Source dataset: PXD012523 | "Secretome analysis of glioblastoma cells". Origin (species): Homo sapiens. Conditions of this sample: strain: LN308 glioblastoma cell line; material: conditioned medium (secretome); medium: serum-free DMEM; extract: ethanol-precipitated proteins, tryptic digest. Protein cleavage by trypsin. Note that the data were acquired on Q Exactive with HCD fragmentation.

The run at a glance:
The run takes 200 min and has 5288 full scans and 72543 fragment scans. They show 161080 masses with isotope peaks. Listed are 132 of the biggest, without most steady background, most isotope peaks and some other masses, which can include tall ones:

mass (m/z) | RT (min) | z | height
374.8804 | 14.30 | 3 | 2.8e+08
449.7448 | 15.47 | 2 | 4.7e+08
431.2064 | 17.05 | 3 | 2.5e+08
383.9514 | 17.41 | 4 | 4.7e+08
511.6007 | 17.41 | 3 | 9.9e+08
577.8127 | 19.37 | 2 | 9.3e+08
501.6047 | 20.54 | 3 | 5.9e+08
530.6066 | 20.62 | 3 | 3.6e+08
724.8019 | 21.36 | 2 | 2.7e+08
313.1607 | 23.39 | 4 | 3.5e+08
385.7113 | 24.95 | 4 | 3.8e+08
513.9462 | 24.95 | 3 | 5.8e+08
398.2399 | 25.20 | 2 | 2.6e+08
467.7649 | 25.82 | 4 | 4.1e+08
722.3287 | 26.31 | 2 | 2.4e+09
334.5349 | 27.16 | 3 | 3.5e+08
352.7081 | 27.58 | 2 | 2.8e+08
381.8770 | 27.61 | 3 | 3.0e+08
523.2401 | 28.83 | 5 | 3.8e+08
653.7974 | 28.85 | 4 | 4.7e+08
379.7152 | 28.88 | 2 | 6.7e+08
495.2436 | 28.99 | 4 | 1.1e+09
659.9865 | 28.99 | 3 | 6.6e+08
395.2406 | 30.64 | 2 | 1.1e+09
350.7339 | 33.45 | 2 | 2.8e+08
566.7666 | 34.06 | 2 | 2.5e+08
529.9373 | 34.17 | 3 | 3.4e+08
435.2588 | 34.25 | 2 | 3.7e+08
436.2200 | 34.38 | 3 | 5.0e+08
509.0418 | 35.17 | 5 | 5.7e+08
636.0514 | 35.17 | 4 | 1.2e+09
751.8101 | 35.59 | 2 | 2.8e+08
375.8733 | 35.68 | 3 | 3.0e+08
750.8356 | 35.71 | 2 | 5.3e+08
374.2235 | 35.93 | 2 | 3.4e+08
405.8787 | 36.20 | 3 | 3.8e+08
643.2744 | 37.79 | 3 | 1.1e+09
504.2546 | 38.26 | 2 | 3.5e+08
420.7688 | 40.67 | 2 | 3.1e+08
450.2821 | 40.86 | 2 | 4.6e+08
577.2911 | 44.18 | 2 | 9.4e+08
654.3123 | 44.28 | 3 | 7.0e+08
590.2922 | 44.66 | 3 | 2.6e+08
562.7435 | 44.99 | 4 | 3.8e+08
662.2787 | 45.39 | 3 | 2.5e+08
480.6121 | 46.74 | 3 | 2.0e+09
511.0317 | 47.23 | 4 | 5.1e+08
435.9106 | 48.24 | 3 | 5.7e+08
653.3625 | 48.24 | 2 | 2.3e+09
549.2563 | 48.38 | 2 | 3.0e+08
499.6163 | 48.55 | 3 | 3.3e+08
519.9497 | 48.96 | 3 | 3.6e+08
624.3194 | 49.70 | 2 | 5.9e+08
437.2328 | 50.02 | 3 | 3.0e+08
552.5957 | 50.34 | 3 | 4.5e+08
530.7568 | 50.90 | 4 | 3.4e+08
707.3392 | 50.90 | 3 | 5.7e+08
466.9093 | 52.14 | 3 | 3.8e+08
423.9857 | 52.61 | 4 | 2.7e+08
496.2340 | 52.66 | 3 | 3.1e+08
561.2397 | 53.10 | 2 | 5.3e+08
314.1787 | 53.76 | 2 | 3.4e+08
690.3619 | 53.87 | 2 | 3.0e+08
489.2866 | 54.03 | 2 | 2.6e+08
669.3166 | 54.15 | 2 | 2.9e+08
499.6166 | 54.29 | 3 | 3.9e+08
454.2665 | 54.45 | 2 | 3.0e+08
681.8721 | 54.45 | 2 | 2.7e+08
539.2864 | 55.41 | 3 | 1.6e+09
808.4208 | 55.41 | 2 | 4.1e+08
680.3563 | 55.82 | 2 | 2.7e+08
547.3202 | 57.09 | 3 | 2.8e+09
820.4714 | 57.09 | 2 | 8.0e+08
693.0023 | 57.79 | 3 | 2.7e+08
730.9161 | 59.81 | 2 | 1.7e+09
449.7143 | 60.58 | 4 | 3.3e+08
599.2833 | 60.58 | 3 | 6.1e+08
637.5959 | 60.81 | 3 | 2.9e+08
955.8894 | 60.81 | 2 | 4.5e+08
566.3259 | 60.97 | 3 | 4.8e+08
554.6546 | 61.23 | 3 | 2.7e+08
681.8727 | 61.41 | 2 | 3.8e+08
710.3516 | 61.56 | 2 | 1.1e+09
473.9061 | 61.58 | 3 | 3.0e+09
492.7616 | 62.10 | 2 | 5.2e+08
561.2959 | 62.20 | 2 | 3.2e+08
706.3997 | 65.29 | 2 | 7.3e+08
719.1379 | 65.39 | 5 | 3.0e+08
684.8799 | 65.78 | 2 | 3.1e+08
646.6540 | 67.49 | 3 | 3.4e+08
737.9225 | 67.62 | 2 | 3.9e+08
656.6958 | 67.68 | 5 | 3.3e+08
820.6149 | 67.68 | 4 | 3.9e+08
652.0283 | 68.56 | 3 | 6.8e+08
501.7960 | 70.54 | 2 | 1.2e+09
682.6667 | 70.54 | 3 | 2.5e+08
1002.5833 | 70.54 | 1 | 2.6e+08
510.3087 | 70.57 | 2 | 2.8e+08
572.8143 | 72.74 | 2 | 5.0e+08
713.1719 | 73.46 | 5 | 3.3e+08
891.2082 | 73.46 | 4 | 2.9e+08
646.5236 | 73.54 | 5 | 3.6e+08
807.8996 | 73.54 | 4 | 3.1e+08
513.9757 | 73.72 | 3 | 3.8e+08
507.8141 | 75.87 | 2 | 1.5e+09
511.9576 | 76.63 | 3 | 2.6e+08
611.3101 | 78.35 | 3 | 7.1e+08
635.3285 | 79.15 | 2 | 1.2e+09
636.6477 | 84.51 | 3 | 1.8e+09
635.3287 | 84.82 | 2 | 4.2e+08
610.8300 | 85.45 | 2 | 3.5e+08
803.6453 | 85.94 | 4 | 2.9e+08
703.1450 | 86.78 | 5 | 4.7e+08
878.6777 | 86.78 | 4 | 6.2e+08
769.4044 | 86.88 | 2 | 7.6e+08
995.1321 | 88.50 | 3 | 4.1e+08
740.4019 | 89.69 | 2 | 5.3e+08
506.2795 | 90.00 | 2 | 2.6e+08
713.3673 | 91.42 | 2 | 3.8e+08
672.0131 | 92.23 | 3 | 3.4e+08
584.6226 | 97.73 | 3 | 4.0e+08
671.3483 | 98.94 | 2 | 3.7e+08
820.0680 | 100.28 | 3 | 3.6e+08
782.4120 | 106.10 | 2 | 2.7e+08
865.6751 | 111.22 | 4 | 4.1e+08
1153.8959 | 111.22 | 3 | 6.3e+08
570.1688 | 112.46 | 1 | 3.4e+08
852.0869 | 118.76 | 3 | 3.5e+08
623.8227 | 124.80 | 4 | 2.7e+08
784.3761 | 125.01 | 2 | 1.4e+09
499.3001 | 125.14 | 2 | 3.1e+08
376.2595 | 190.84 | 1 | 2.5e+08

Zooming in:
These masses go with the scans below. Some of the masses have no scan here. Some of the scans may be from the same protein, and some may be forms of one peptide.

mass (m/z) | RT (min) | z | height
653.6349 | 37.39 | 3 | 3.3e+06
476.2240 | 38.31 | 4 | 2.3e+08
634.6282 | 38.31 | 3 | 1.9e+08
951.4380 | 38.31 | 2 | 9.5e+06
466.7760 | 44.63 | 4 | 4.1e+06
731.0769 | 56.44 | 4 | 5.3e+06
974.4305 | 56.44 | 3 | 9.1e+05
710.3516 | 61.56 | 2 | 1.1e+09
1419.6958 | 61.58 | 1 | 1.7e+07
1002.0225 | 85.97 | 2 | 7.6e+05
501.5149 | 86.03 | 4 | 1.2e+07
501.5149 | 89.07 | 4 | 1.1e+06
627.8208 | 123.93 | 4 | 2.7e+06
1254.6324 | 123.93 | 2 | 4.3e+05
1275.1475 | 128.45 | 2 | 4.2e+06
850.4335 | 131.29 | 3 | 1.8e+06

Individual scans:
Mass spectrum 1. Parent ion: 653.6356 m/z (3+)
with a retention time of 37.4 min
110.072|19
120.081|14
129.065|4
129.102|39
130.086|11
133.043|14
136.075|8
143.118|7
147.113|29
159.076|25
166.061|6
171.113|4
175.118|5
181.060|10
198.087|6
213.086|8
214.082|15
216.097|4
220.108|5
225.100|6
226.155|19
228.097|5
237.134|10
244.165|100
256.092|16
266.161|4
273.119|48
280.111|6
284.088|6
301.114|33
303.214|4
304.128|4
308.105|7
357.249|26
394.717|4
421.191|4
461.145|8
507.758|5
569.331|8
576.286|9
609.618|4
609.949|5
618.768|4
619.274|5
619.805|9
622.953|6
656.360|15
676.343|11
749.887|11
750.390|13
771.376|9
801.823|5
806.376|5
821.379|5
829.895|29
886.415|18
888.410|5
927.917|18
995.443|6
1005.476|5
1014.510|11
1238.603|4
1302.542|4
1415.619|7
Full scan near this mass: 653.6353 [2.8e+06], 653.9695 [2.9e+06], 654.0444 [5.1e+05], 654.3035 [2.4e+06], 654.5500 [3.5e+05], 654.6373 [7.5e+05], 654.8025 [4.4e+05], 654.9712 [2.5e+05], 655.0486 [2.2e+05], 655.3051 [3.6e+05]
Best match: (cam)-NEC(cam)FLSHKDDSPDLPK
Certainty: 0.65
Alternative assignments: NE(cam)C(cam)FLSHKDDSPDLPK [0.10]; none of these [0.25]
The peaks do not settle the modification site.
Source protein: Albumin (ALB, P02769, Bos taurus), a common contaminant, if the peptide is right
Assigned peaks, taking the likeliest candidate: 147.113: y1, 244.165: y2, 357.249: y3, 569.331: y5, 656.360: y6, 886.415: y8, 1014.510: y9, 507.758: y9^2, 576.286: y10^2, 1238.603: y11, 619.805: y11^2, 676.343: y12^2, 749.887: y13^2, 829.895: y14^2, 301.114: b2, 461.145: b3, 801.823: b13^2, 129.102: y1-H2O, 130.086: y1-NH3, 226.155: y2-H2O, 821.379: y14-NH3^2, 284.088: b2-NH3, 273.119: a2, 213.086: int. PD, 225.100: int. SH, 266.161: int. HK, 280.111: int. C(cam)F-CO, 308.105: int. C(cam)F, 421.191: int. C(cam)FL, 110.072: imm. H, 120.081: imm. F, 133.043: imm. C(cam), 750.390: y13^2 isotope

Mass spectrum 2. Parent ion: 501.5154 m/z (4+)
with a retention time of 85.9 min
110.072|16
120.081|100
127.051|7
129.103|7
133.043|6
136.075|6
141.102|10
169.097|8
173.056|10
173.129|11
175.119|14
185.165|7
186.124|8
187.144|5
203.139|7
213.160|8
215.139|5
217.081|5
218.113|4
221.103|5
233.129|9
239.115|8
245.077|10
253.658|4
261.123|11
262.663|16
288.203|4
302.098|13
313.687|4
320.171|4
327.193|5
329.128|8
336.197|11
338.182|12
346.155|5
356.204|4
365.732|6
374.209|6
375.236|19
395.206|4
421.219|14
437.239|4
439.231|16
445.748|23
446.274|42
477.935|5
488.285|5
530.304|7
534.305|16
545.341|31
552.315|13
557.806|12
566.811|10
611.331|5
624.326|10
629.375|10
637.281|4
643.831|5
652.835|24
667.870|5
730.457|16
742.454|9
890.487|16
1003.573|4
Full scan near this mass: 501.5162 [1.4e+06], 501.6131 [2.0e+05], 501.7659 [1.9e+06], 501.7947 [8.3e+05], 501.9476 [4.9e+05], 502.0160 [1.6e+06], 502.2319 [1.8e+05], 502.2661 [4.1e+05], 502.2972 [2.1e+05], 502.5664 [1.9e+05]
Best match: SLHTLFGDELC(cam)K(cam)VASLR
Certainty: 0.90
Source protein: Albumin (ALB, P02769, Bos taurus), a common contaminant
Assigned peaks: 175.119: y1, 288.203: y2, 375.236: y3, 446.274: y4, 545.341: y5, 730.457: y6, 365.732: y6^2, 890.487: y7, 445.748: y7^2, 1003.573: y8, 566.811: y9^2, 624.326: y10^2, 652.835: y11^2, 338.182: b3, 439.231: b4, 552.315: b5, 437.239: y7-NH3^2, 557.806: y9-H2O^2, 643.831: y11-H2O^2, 320.171: b3-H2O, 421.219: b4-H2O, 534.305: b5-H2O, 173.129: a2, 173.056: int. GD, 187.144: int. TL-CO, 215.139: int. TL, 217.081: int. DE-CO, 221.103: int. HT-H2O, 239.115: int. HT, 245.077: int. DE, 302.098: int. GDE, 346.155: int. C(cam)K(cam), 110.072: imm. H, 120.081: imm. F, 133.043: imm. C(cam)

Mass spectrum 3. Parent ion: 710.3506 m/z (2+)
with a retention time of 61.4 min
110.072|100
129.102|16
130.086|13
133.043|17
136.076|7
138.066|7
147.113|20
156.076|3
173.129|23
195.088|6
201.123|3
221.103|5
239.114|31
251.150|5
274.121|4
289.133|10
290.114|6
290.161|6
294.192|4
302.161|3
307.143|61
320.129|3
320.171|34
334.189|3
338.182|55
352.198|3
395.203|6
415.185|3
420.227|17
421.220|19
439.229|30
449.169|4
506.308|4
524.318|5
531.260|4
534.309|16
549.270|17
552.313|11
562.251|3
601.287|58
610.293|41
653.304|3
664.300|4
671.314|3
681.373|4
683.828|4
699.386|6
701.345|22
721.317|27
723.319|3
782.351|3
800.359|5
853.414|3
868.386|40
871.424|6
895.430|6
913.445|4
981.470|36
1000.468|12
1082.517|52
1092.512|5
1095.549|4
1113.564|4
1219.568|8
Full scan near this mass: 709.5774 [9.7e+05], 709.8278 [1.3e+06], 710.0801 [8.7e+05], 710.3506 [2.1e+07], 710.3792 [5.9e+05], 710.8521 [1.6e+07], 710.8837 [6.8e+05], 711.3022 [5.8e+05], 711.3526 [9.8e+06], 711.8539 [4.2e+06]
Relative to scan 2, the neutral mass is about 583.35 Da lighter. Shared peaks include that scan's b3, b4 and b5. Moved by the same mass: that scan's y6 to 147.113 (y1 here), y7 to 307.143 (y2 here), y8 to 420.227 (y3 here).
Best match: SLHTLFGDELC(cam)K
Certainty: 0.99
Source protein: Albumin (ALB, P02769, Bos taurus), a common contaminant
Assigned peaks: 147.113: y1, 307.143: y2, 420.227: y3, 549.270: y4, 664.300: y5, 721.317: y6, 868.386: y7, 981.470: y8, 1082.517: y9, 1219.568: y10, 610.293: y10^2, 201.123: b2, 338.182: b3, 439.229: b4, 552.313: b5, 699.386: b6, 871.424: b8, 1000.468: b9, 1113.564: b10, 129.102: y1-H2O, 130.086: y1-NH3, 289.133: y2-H2O, 290.114: y2-NH3, 531.260: y4-H2O, 601.287: y10-H2O^2, 320.171: b3-H2O, 421.220: b4-H2O, 681.373: b6-H2O, 853.414: b8-H2O, 1095.549: b10-H2O, 173.129: a2, 524.318: a5, 701.345: parent-H2O^2, 221.103: int. HT-H2O, 239.114: int. HT, 251.150: int. LH, 274.121: int. LC(cam), 334.189: int. LHT-H2O, 352.198: int. LHT, 449.169: int. FGDE, 110.072: imm. H, 133.043: imm. C(cam)

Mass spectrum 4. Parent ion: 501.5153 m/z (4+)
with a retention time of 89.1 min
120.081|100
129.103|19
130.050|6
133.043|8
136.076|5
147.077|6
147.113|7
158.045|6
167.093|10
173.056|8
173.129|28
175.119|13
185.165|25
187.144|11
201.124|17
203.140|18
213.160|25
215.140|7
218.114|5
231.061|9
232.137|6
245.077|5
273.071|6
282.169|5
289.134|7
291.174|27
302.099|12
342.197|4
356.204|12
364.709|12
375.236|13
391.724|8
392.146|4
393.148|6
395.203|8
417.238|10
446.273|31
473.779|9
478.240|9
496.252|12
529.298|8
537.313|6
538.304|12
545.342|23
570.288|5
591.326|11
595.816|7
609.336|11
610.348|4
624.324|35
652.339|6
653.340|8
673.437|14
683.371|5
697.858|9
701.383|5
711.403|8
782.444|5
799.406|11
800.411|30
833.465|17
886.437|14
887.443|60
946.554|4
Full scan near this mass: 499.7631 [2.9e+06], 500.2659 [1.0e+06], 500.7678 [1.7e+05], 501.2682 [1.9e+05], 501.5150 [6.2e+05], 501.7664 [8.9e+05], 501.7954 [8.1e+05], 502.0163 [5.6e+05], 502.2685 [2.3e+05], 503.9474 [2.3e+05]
The same precursor as scan 2, but 3 min later. A modification may sit on another residue here, which would move the fragments between the two sites. Recurring here: scan 2's y1, y3, y4 and y5.
Best match: SLH(cam)TLFGDELC(cam)KVASLR
Certainty: 0.50
Alternative assignments: (cam)-SLHTLFGDELC(cam)KVASLR [0.35]
The peaks do not settle the modification site.
Source protein: Albumin (ALB, P02769, Bos taurus), a common contaminant
Assigned peaks, taking the likeliest candidate: 175.119: y1, 375.236: y3, 446.273: y4, 545.342: y5, 673.437: y6, 833.465: y7, 417.238: y7^2, 946.554: y8, 473.779: y8^2, 538.304: y9^2, 595.816: y10^2, 624.324: y11^2, 697.858: y12^2, 201.124: b2, 395.203: b3, 496.252: b4, 609.336: b5, 529.298: y9-H2O^2, 478.240: b4-H2O, 591.326: b5-H2O, 173.129: a2, 173.056: int. GD, 187.144: int. TL-CO, 215.140: int. TL, 245.077: int. DE, 289.134: int. C(cam)K, 302.099: int. GDE, 120.081: imm. F, 133.043: imm. C(cam)

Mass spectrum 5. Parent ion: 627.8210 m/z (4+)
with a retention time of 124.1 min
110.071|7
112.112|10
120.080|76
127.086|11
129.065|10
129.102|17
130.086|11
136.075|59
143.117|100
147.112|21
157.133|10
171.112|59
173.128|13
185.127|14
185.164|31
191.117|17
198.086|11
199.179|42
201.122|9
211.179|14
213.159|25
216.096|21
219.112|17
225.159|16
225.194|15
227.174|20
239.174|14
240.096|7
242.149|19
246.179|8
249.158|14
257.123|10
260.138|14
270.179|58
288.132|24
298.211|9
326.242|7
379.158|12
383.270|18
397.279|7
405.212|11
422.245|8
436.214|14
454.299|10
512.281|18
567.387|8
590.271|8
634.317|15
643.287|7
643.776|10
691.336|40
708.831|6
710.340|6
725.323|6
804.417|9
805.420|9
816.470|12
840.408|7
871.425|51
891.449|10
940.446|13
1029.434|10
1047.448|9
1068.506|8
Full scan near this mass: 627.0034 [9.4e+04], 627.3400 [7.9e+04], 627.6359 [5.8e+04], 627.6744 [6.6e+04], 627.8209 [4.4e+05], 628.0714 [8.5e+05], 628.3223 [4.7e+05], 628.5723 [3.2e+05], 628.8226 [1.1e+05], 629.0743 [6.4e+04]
Best match: none found

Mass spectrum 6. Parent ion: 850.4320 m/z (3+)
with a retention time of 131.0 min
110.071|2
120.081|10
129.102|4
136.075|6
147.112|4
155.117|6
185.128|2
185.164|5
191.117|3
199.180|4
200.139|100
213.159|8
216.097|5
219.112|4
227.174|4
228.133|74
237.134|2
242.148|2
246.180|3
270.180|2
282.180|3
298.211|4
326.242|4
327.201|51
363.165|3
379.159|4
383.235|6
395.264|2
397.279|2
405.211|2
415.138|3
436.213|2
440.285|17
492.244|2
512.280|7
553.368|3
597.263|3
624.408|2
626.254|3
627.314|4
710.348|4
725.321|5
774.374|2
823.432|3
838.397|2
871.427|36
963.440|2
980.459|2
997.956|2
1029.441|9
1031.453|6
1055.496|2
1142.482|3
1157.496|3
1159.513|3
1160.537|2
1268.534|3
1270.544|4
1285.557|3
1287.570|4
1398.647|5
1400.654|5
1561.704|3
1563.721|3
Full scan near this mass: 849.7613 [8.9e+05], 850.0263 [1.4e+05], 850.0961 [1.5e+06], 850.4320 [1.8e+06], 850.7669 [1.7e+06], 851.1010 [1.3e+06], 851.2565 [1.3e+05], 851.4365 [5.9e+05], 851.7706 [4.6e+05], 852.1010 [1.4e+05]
Best match: (cam)-GLVLIAFSQYLQQC(cam)PFDEHVK
Certainty: 0.75
Alternative assignments: none of these [0.25]
Source protein: Albumin (ALB, P02769, Bos taurus), a common contaminant, if the peptide is right
Assigned peaks: 147.112: y1, 246.180: y2, 383.235: y3, 512.280: y4, 774.374: y6, 871.427: y7, 436.213: y7^2, 1031.453: y8, 1159.513: y9, 1287.570: y10, 1400.654: y11, 1563.721: y12, 963.440: y15^2, 1055.496: y17^2, 228.133: b2, 327.201: b3, 440.285: b4, 553.368: b5, 624.408: b6, 129.102: y1-H2O, 1142.482: y9-NH3, 1270.544: y10-NH3, 200.139: a2, 185.128: int. IA, 185.164: int. LV-CO, 191.117: int. AF-CO, 199.180: int. LI-CO, 213.159: int. LV, 216.097: int. SQ, 219.112: int. AF, 227.174: int. LI, 237.134: int. HV, 242.148: int. LQ, 298.211: int. LIA, 326.242: int. LVL, 363.165: int. FSQ, 379.159: int. SQY, 397.279: int. VLIA, 405.211: int. QYL, 492.244: int. SQYL, 626.254: int. PFDEH, 725.321: int. PFDEHV, 110.071: imm. H, 120.081: imm. F, 136.075: imm. Y

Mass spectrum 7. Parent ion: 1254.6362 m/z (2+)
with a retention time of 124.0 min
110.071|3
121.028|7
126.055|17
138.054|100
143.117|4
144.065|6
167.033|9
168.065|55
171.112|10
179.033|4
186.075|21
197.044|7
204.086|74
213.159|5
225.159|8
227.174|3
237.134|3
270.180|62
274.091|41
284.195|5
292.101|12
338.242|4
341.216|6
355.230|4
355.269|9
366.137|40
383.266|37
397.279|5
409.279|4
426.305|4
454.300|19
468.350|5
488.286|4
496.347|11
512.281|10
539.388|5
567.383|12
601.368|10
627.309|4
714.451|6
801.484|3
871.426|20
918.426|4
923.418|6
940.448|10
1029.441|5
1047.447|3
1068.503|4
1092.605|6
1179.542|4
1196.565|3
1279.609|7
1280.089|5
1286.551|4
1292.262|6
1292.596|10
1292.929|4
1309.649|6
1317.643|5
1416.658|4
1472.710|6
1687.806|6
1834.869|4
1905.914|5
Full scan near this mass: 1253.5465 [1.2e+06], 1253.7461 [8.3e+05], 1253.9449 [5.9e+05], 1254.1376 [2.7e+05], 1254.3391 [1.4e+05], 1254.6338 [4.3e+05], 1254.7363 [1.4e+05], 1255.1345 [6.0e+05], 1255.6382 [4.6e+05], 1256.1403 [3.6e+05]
Best match: GLVLIAFSQYLQQC(cam)P(ox)FDEHVK
Certainty: 0.60
Alternative assignments: none of these [0.40]
Source protein: Albumin (ALB, P02769, Bos taurus), a common contaminant, if the peptide is right
Assigned peaks: 512.281: y4, 627.309: y5, 1047.447: y8, 1416.658: y11, 171.112: b2, 270.180: b3, 383.266: b4, 496.347: b5, 567.383: b6, 714.451: b7, 801.484: b8, 1092.605: b10, 1029.441: y8-H2O, 1286.551: y10-NH3, 143.117: a2, 355.269: a4, 468.350: a5, 539.388: a6, 397.279: int. VLIA, 110.071: imm. H

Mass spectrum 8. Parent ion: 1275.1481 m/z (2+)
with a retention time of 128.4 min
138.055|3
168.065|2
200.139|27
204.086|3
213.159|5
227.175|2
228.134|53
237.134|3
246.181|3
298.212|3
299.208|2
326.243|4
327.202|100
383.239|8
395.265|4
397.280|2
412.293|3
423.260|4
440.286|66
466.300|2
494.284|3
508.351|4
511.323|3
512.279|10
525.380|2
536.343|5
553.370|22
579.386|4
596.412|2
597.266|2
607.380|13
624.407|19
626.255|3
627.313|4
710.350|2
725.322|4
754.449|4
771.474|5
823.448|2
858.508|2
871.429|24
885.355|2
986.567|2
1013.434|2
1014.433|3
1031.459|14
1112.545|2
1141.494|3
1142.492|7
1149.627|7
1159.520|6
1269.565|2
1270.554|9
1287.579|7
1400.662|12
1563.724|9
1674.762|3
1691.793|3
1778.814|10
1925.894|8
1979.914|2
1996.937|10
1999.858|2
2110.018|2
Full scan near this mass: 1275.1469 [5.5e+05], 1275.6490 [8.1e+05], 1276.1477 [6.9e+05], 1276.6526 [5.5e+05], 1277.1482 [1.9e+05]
Best match: (cam)-GLVLIAFSQYLQQC(cam)PFDEHVK
Certainty: 0.70
Alternative assignments: none of these [0.30]
Source protein: Albumin (ALB, P02769, Bos taurus), a common contaminant, if the peptide is right
Assigned peaks: 246.181: y2, 383.239: y3, 512.279: y4, 627.313: y5, 871.429: y7, 1031.459: y8, 1159.520: y9, 1287.579: y10, 1400.662: y11, 1563.724: y12, 1691.793: y13, 1778.814: y14, 1925.894: y15, 2110.018: y17, 228.134: b2, 327.202: b3, 440.286: b4, 553.370: b5, 624.407: b6, 771.474: b7, 858.508: b8, 986.567: b9, 1149.627: b10, 1014.433: y8-NH3, 1142.492: y9-NH3, 1269.565: y10-H2O, 1270.554: y10-NH3, 1674.762: y13-NH3, 200.139: a2, 299.208: a3, 412.293: a4, 596.412: a6, 213.159: int. LV, 227.175: int. LI, 237.134: int. HV, 298.212: int. LIA, 326.243: int. LVL, 397.280: int. VLIA, 626.255: int. PFDEH, 725.322: int. PFDEHV

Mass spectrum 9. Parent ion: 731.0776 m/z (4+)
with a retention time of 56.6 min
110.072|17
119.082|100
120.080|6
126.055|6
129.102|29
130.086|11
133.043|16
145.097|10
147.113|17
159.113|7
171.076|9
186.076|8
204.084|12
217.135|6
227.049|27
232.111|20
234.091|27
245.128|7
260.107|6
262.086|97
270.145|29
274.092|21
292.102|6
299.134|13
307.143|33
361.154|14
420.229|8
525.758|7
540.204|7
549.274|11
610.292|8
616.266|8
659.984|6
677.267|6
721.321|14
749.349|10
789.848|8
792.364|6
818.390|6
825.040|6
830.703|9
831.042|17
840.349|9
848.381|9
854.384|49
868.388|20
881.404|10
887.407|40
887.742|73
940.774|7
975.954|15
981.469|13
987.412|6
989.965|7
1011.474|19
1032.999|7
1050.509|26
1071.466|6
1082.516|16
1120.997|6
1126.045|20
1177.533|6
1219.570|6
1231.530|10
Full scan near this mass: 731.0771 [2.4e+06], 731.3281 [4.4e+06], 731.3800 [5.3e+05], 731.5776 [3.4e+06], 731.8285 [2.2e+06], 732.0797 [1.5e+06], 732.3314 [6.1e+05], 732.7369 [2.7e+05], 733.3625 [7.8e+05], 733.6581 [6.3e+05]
Best match: TC(cam)VADESHAGC(cam)EK(cam)SLHTLFGDELC(cam)K
Certainty: 0.50
Alternative assignments: TC(cam)VADESHAGC(cam)E(cam)KSLHTLFGDELC(cam)K [0.20]; none of these [0.30]
The peaks do not settle the modification site.
Source protein: Albumin (ALB, P02769, Bos taurus), a common contaminant, if the peptide is right
Assigned peaks, taking the likeliest candidate: 147.113: y1, 307.143: y2, 420.229: y3, 549.274: y4, 721.321: y6, 868.388: y7, 981.469: y8, 1082.516: y9, 1219.570: y10, 610.292: y10^2, 975.954: y16^2, 1011.474: y17^2, 749.349: y19^3, 792.364: y20^3, 830.703: y21^3, 854.384: y22^3, 887.407: y23^3, 262.086: b2, 361.154: b3, 129.102: y1-H2O, 130.086: y1-NH3, 1120.997: b20-NH3^2, 234.091: a2, 232.111: int. C(cam)V-CO, 260.107: int. C(cam)V, 110.072: imm. H, 120.080: imm. F, 133.043: imm. C(cam), 831.042: y21^3 isotope, 887.742: y23^3 isotope

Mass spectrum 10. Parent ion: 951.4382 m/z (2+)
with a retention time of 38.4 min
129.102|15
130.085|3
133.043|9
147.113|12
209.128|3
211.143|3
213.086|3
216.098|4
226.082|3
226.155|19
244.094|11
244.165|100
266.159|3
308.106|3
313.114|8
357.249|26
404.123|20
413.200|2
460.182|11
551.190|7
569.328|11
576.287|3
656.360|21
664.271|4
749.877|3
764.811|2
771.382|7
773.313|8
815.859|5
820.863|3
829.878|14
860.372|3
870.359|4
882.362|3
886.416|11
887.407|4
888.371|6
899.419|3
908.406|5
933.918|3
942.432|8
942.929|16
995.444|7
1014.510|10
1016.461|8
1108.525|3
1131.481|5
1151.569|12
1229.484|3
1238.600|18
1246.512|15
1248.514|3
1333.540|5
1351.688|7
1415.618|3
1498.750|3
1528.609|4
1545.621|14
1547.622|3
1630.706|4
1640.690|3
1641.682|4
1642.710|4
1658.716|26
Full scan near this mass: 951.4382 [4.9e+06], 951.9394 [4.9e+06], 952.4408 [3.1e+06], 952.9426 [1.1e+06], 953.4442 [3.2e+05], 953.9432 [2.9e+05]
Best match: NEC(cam)FLSHKDDSPDLPK
Certainty: 0.99
Source protein: Albumin (ALB, P02769, Bos taurus), a common contaminant
Assigned peaks: 147.113: y1, 244.165: y2, 357.249: y3, 569.328: y5, 656.360: y6, 771.382: y7, 886.416: y8, 1014.510: y9, 1151.569: y10, 576.287: y10^2, 1238.600: y11, 1351.688: y12, 1498.750: y13, 749.877: y13^2, 244.094: b2, 404.123: b3, 551.190: b4, 664.271: b5, 888.371: b7, 1016.461: b8, 1131.481: b9, 1246.512: b10, 1333.540: b11, 1545.621: b13, 773.313: b13^2, 1658.716: b14, 129.102: y1-H2O, 130.085: y1-NH3, 226.155: y2-H2O, 226.082: b2-H2O, 870.359: b7-H2O, 1229.484: b10-NH3, 1528.609: b13-NH3, 1640.690: b14-H2O, 1641.682: b14-NH3, 216.098: a2, 860.372: a7, 1630.706: a14, 942.432: parent-H2O^2, 942.929: parent-NH3^2, 211.143: int. LP, 213.086: int. PD, 266.159: int. HK, 308.106: int. C(cam)F, 413.200: int. SPDL, 133.043: imm. C(cam)

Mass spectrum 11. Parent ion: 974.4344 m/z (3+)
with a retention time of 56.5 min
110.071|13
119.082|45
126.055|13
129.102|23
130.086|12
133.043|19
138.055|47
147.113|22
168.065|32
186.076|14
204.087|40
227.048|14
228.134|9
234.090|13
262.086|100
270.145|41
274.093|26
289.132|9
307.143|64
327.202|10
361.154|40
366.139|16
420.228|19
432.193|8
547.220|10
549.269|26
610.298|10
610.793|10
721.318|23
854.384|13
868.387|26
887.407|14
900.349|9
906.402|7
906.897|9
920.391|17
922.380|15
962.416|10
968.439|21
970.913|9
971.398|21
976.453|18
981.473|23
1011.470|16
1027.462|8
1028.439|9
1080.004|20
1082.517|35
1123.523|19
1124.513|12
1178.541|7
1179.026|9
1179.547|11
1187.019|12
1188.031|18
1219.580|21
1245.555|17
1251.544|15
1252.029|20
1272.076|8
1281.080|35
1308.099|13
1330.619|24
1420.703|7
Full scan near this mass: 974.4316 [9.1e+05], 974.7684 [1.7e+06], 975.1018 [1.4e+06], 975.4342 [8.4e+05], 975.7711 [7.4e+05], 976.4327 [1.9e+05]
Relative to scan 3, this peptide measures about 1501.59 Da heavier. Recurring here: scan 3's y3, y4, y6, y7, y8, y9, y10 and y10^2.
Best match: TC(cam)VADESHAGC(cam)EK(cam)SLHTLFGDELC(cam)K
Certainty: 0.50
Alternative assignments: TC(cam)VADESHAGC(cam)E(cam)KSLHTLFGDELC(cam)K [0.20]; none of these [0.30]
The peaks do not settle the modification site.
Source protein: Albumin (ALB, P02769, Bos taurus), a common contaminant, if the peptide is right
Assigned peaks, taking the likeliest candidate: 147.113: y1, 307.143: y2, 420.228: y3, 549.269: y4, 721.318: y6, 868.387: y7, 981.473: y8, 1082.517: y9, 1219.580: y10, 610.298: y10^2, 1011.470: y17^2, 1080.004: y18^2, 1123.523: y19^2, 1188.031: y20^2, 1245.555: y21^2, 1281.080: y22^2, 854.384: y22^3, 1330.619: y23^2, 887.407: y23^3, 262.086: b2, 361.154: b3, 432.193: b4, 547.220: b5, 900.349: b8, 971.398: b9, 920.391: b16^2, 970.913: b17^2, 1027.462: b18^2, 1187.019: b21^2, 1251.544: b22^2, 129.102: y1-H2O, 130.086: y1-NH3, 289.132: y2-H2O, 1179.026: y20-H2O^2, 1272.076: y22-H2O^2, 234.090: a2, 968.439: parent-H2O^3, 110.071: imm. H, 133.043: imm. C(cam)

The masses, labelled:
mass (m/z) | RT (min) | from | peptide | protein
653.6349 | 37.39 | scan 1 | (cam)-NEC(cam)FLSHKDDSPDLPK (uncertain) | ALB of Bos taurus, a contaminant, if the peptide is right
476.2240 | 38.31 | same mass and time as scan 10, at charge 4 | NEC(cam)FLSHKDDSPDLPK | ALB of Bos taurus, a contaminant
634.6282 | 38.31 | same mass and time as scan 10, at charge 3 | NEC(cam)FLSHKDDSPDLPK | ALB of Bos taurus, a contaminant
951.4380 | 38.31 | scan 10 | NEC(cam)FLSHKDDSPDLPK | ALB of Bos taurus, a contaminant
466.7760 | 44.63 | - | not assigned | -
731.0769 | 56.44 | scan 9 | TC(cam)VADESHAGC(cam)EK(cam)SLHTLFGDELC(cam)K (only a guess) | ALB of Bos taurus, a contaminant, if the peptide is right
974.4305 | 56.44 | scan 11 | TC(cam)VADESHAGC(cam)EK(cam)SLHTLFGDELC(cam)K (uncertain) | ALB of Bos taurus, a contaminant, if the peptide is right
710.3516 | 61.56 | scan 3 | SLHTLFGDELC(cam)K | ALB of Bos taurus, a contaminant
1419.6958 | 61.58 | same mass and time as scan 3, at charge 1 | SLHTLFGDELC(cam)K | ALB of Bos taurus, a contaminant
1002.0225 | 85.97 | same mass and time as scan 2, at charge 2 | SLHTLFGDELC(cam)K(cam)VASLR | ALB of Bos taurus, a contaminant
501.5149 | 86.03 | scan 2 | SLHTLFGDELC(cam)K(cam)VASLR | ALB of Bos taurus, a contaminant
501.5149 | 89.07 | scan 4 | SLH(cam)TLFGDELC(cam)KVASLR (site uncertain) | ALB of Bos taurus, a contaminant
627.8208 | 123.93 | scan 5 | not assigned | -
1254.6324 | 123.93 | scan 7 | GLVLIAFSQYLQQC(cam)P(ox)FDEHVK (uncertain) | ALB of Bos taurus, a contaminant, if the peptide is right
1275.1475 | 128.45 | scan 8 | (cam)-GLVLIAFSQYLQQC(cam)PFDEHVK (uncertain) | ALB of Bos taurus, a contaminant, if the peptide is right
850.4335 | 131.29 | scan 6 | (cam)-GLVLIAFSQYLQQC(cam)PFDEHVK (uncertain) | ALB of Bos taurus, a contaminant, if the peptide is right

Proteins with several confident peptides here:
- Scans 2, 3, 4 and 10: 3 peptides of Albumin (ALB, P02769, Bos taurus), a common contaminant. These scans cover residues 89-105 and 123-138 of its 607 residues. Scans 1, 6, 7, 8, 9 and 11 may belong here too.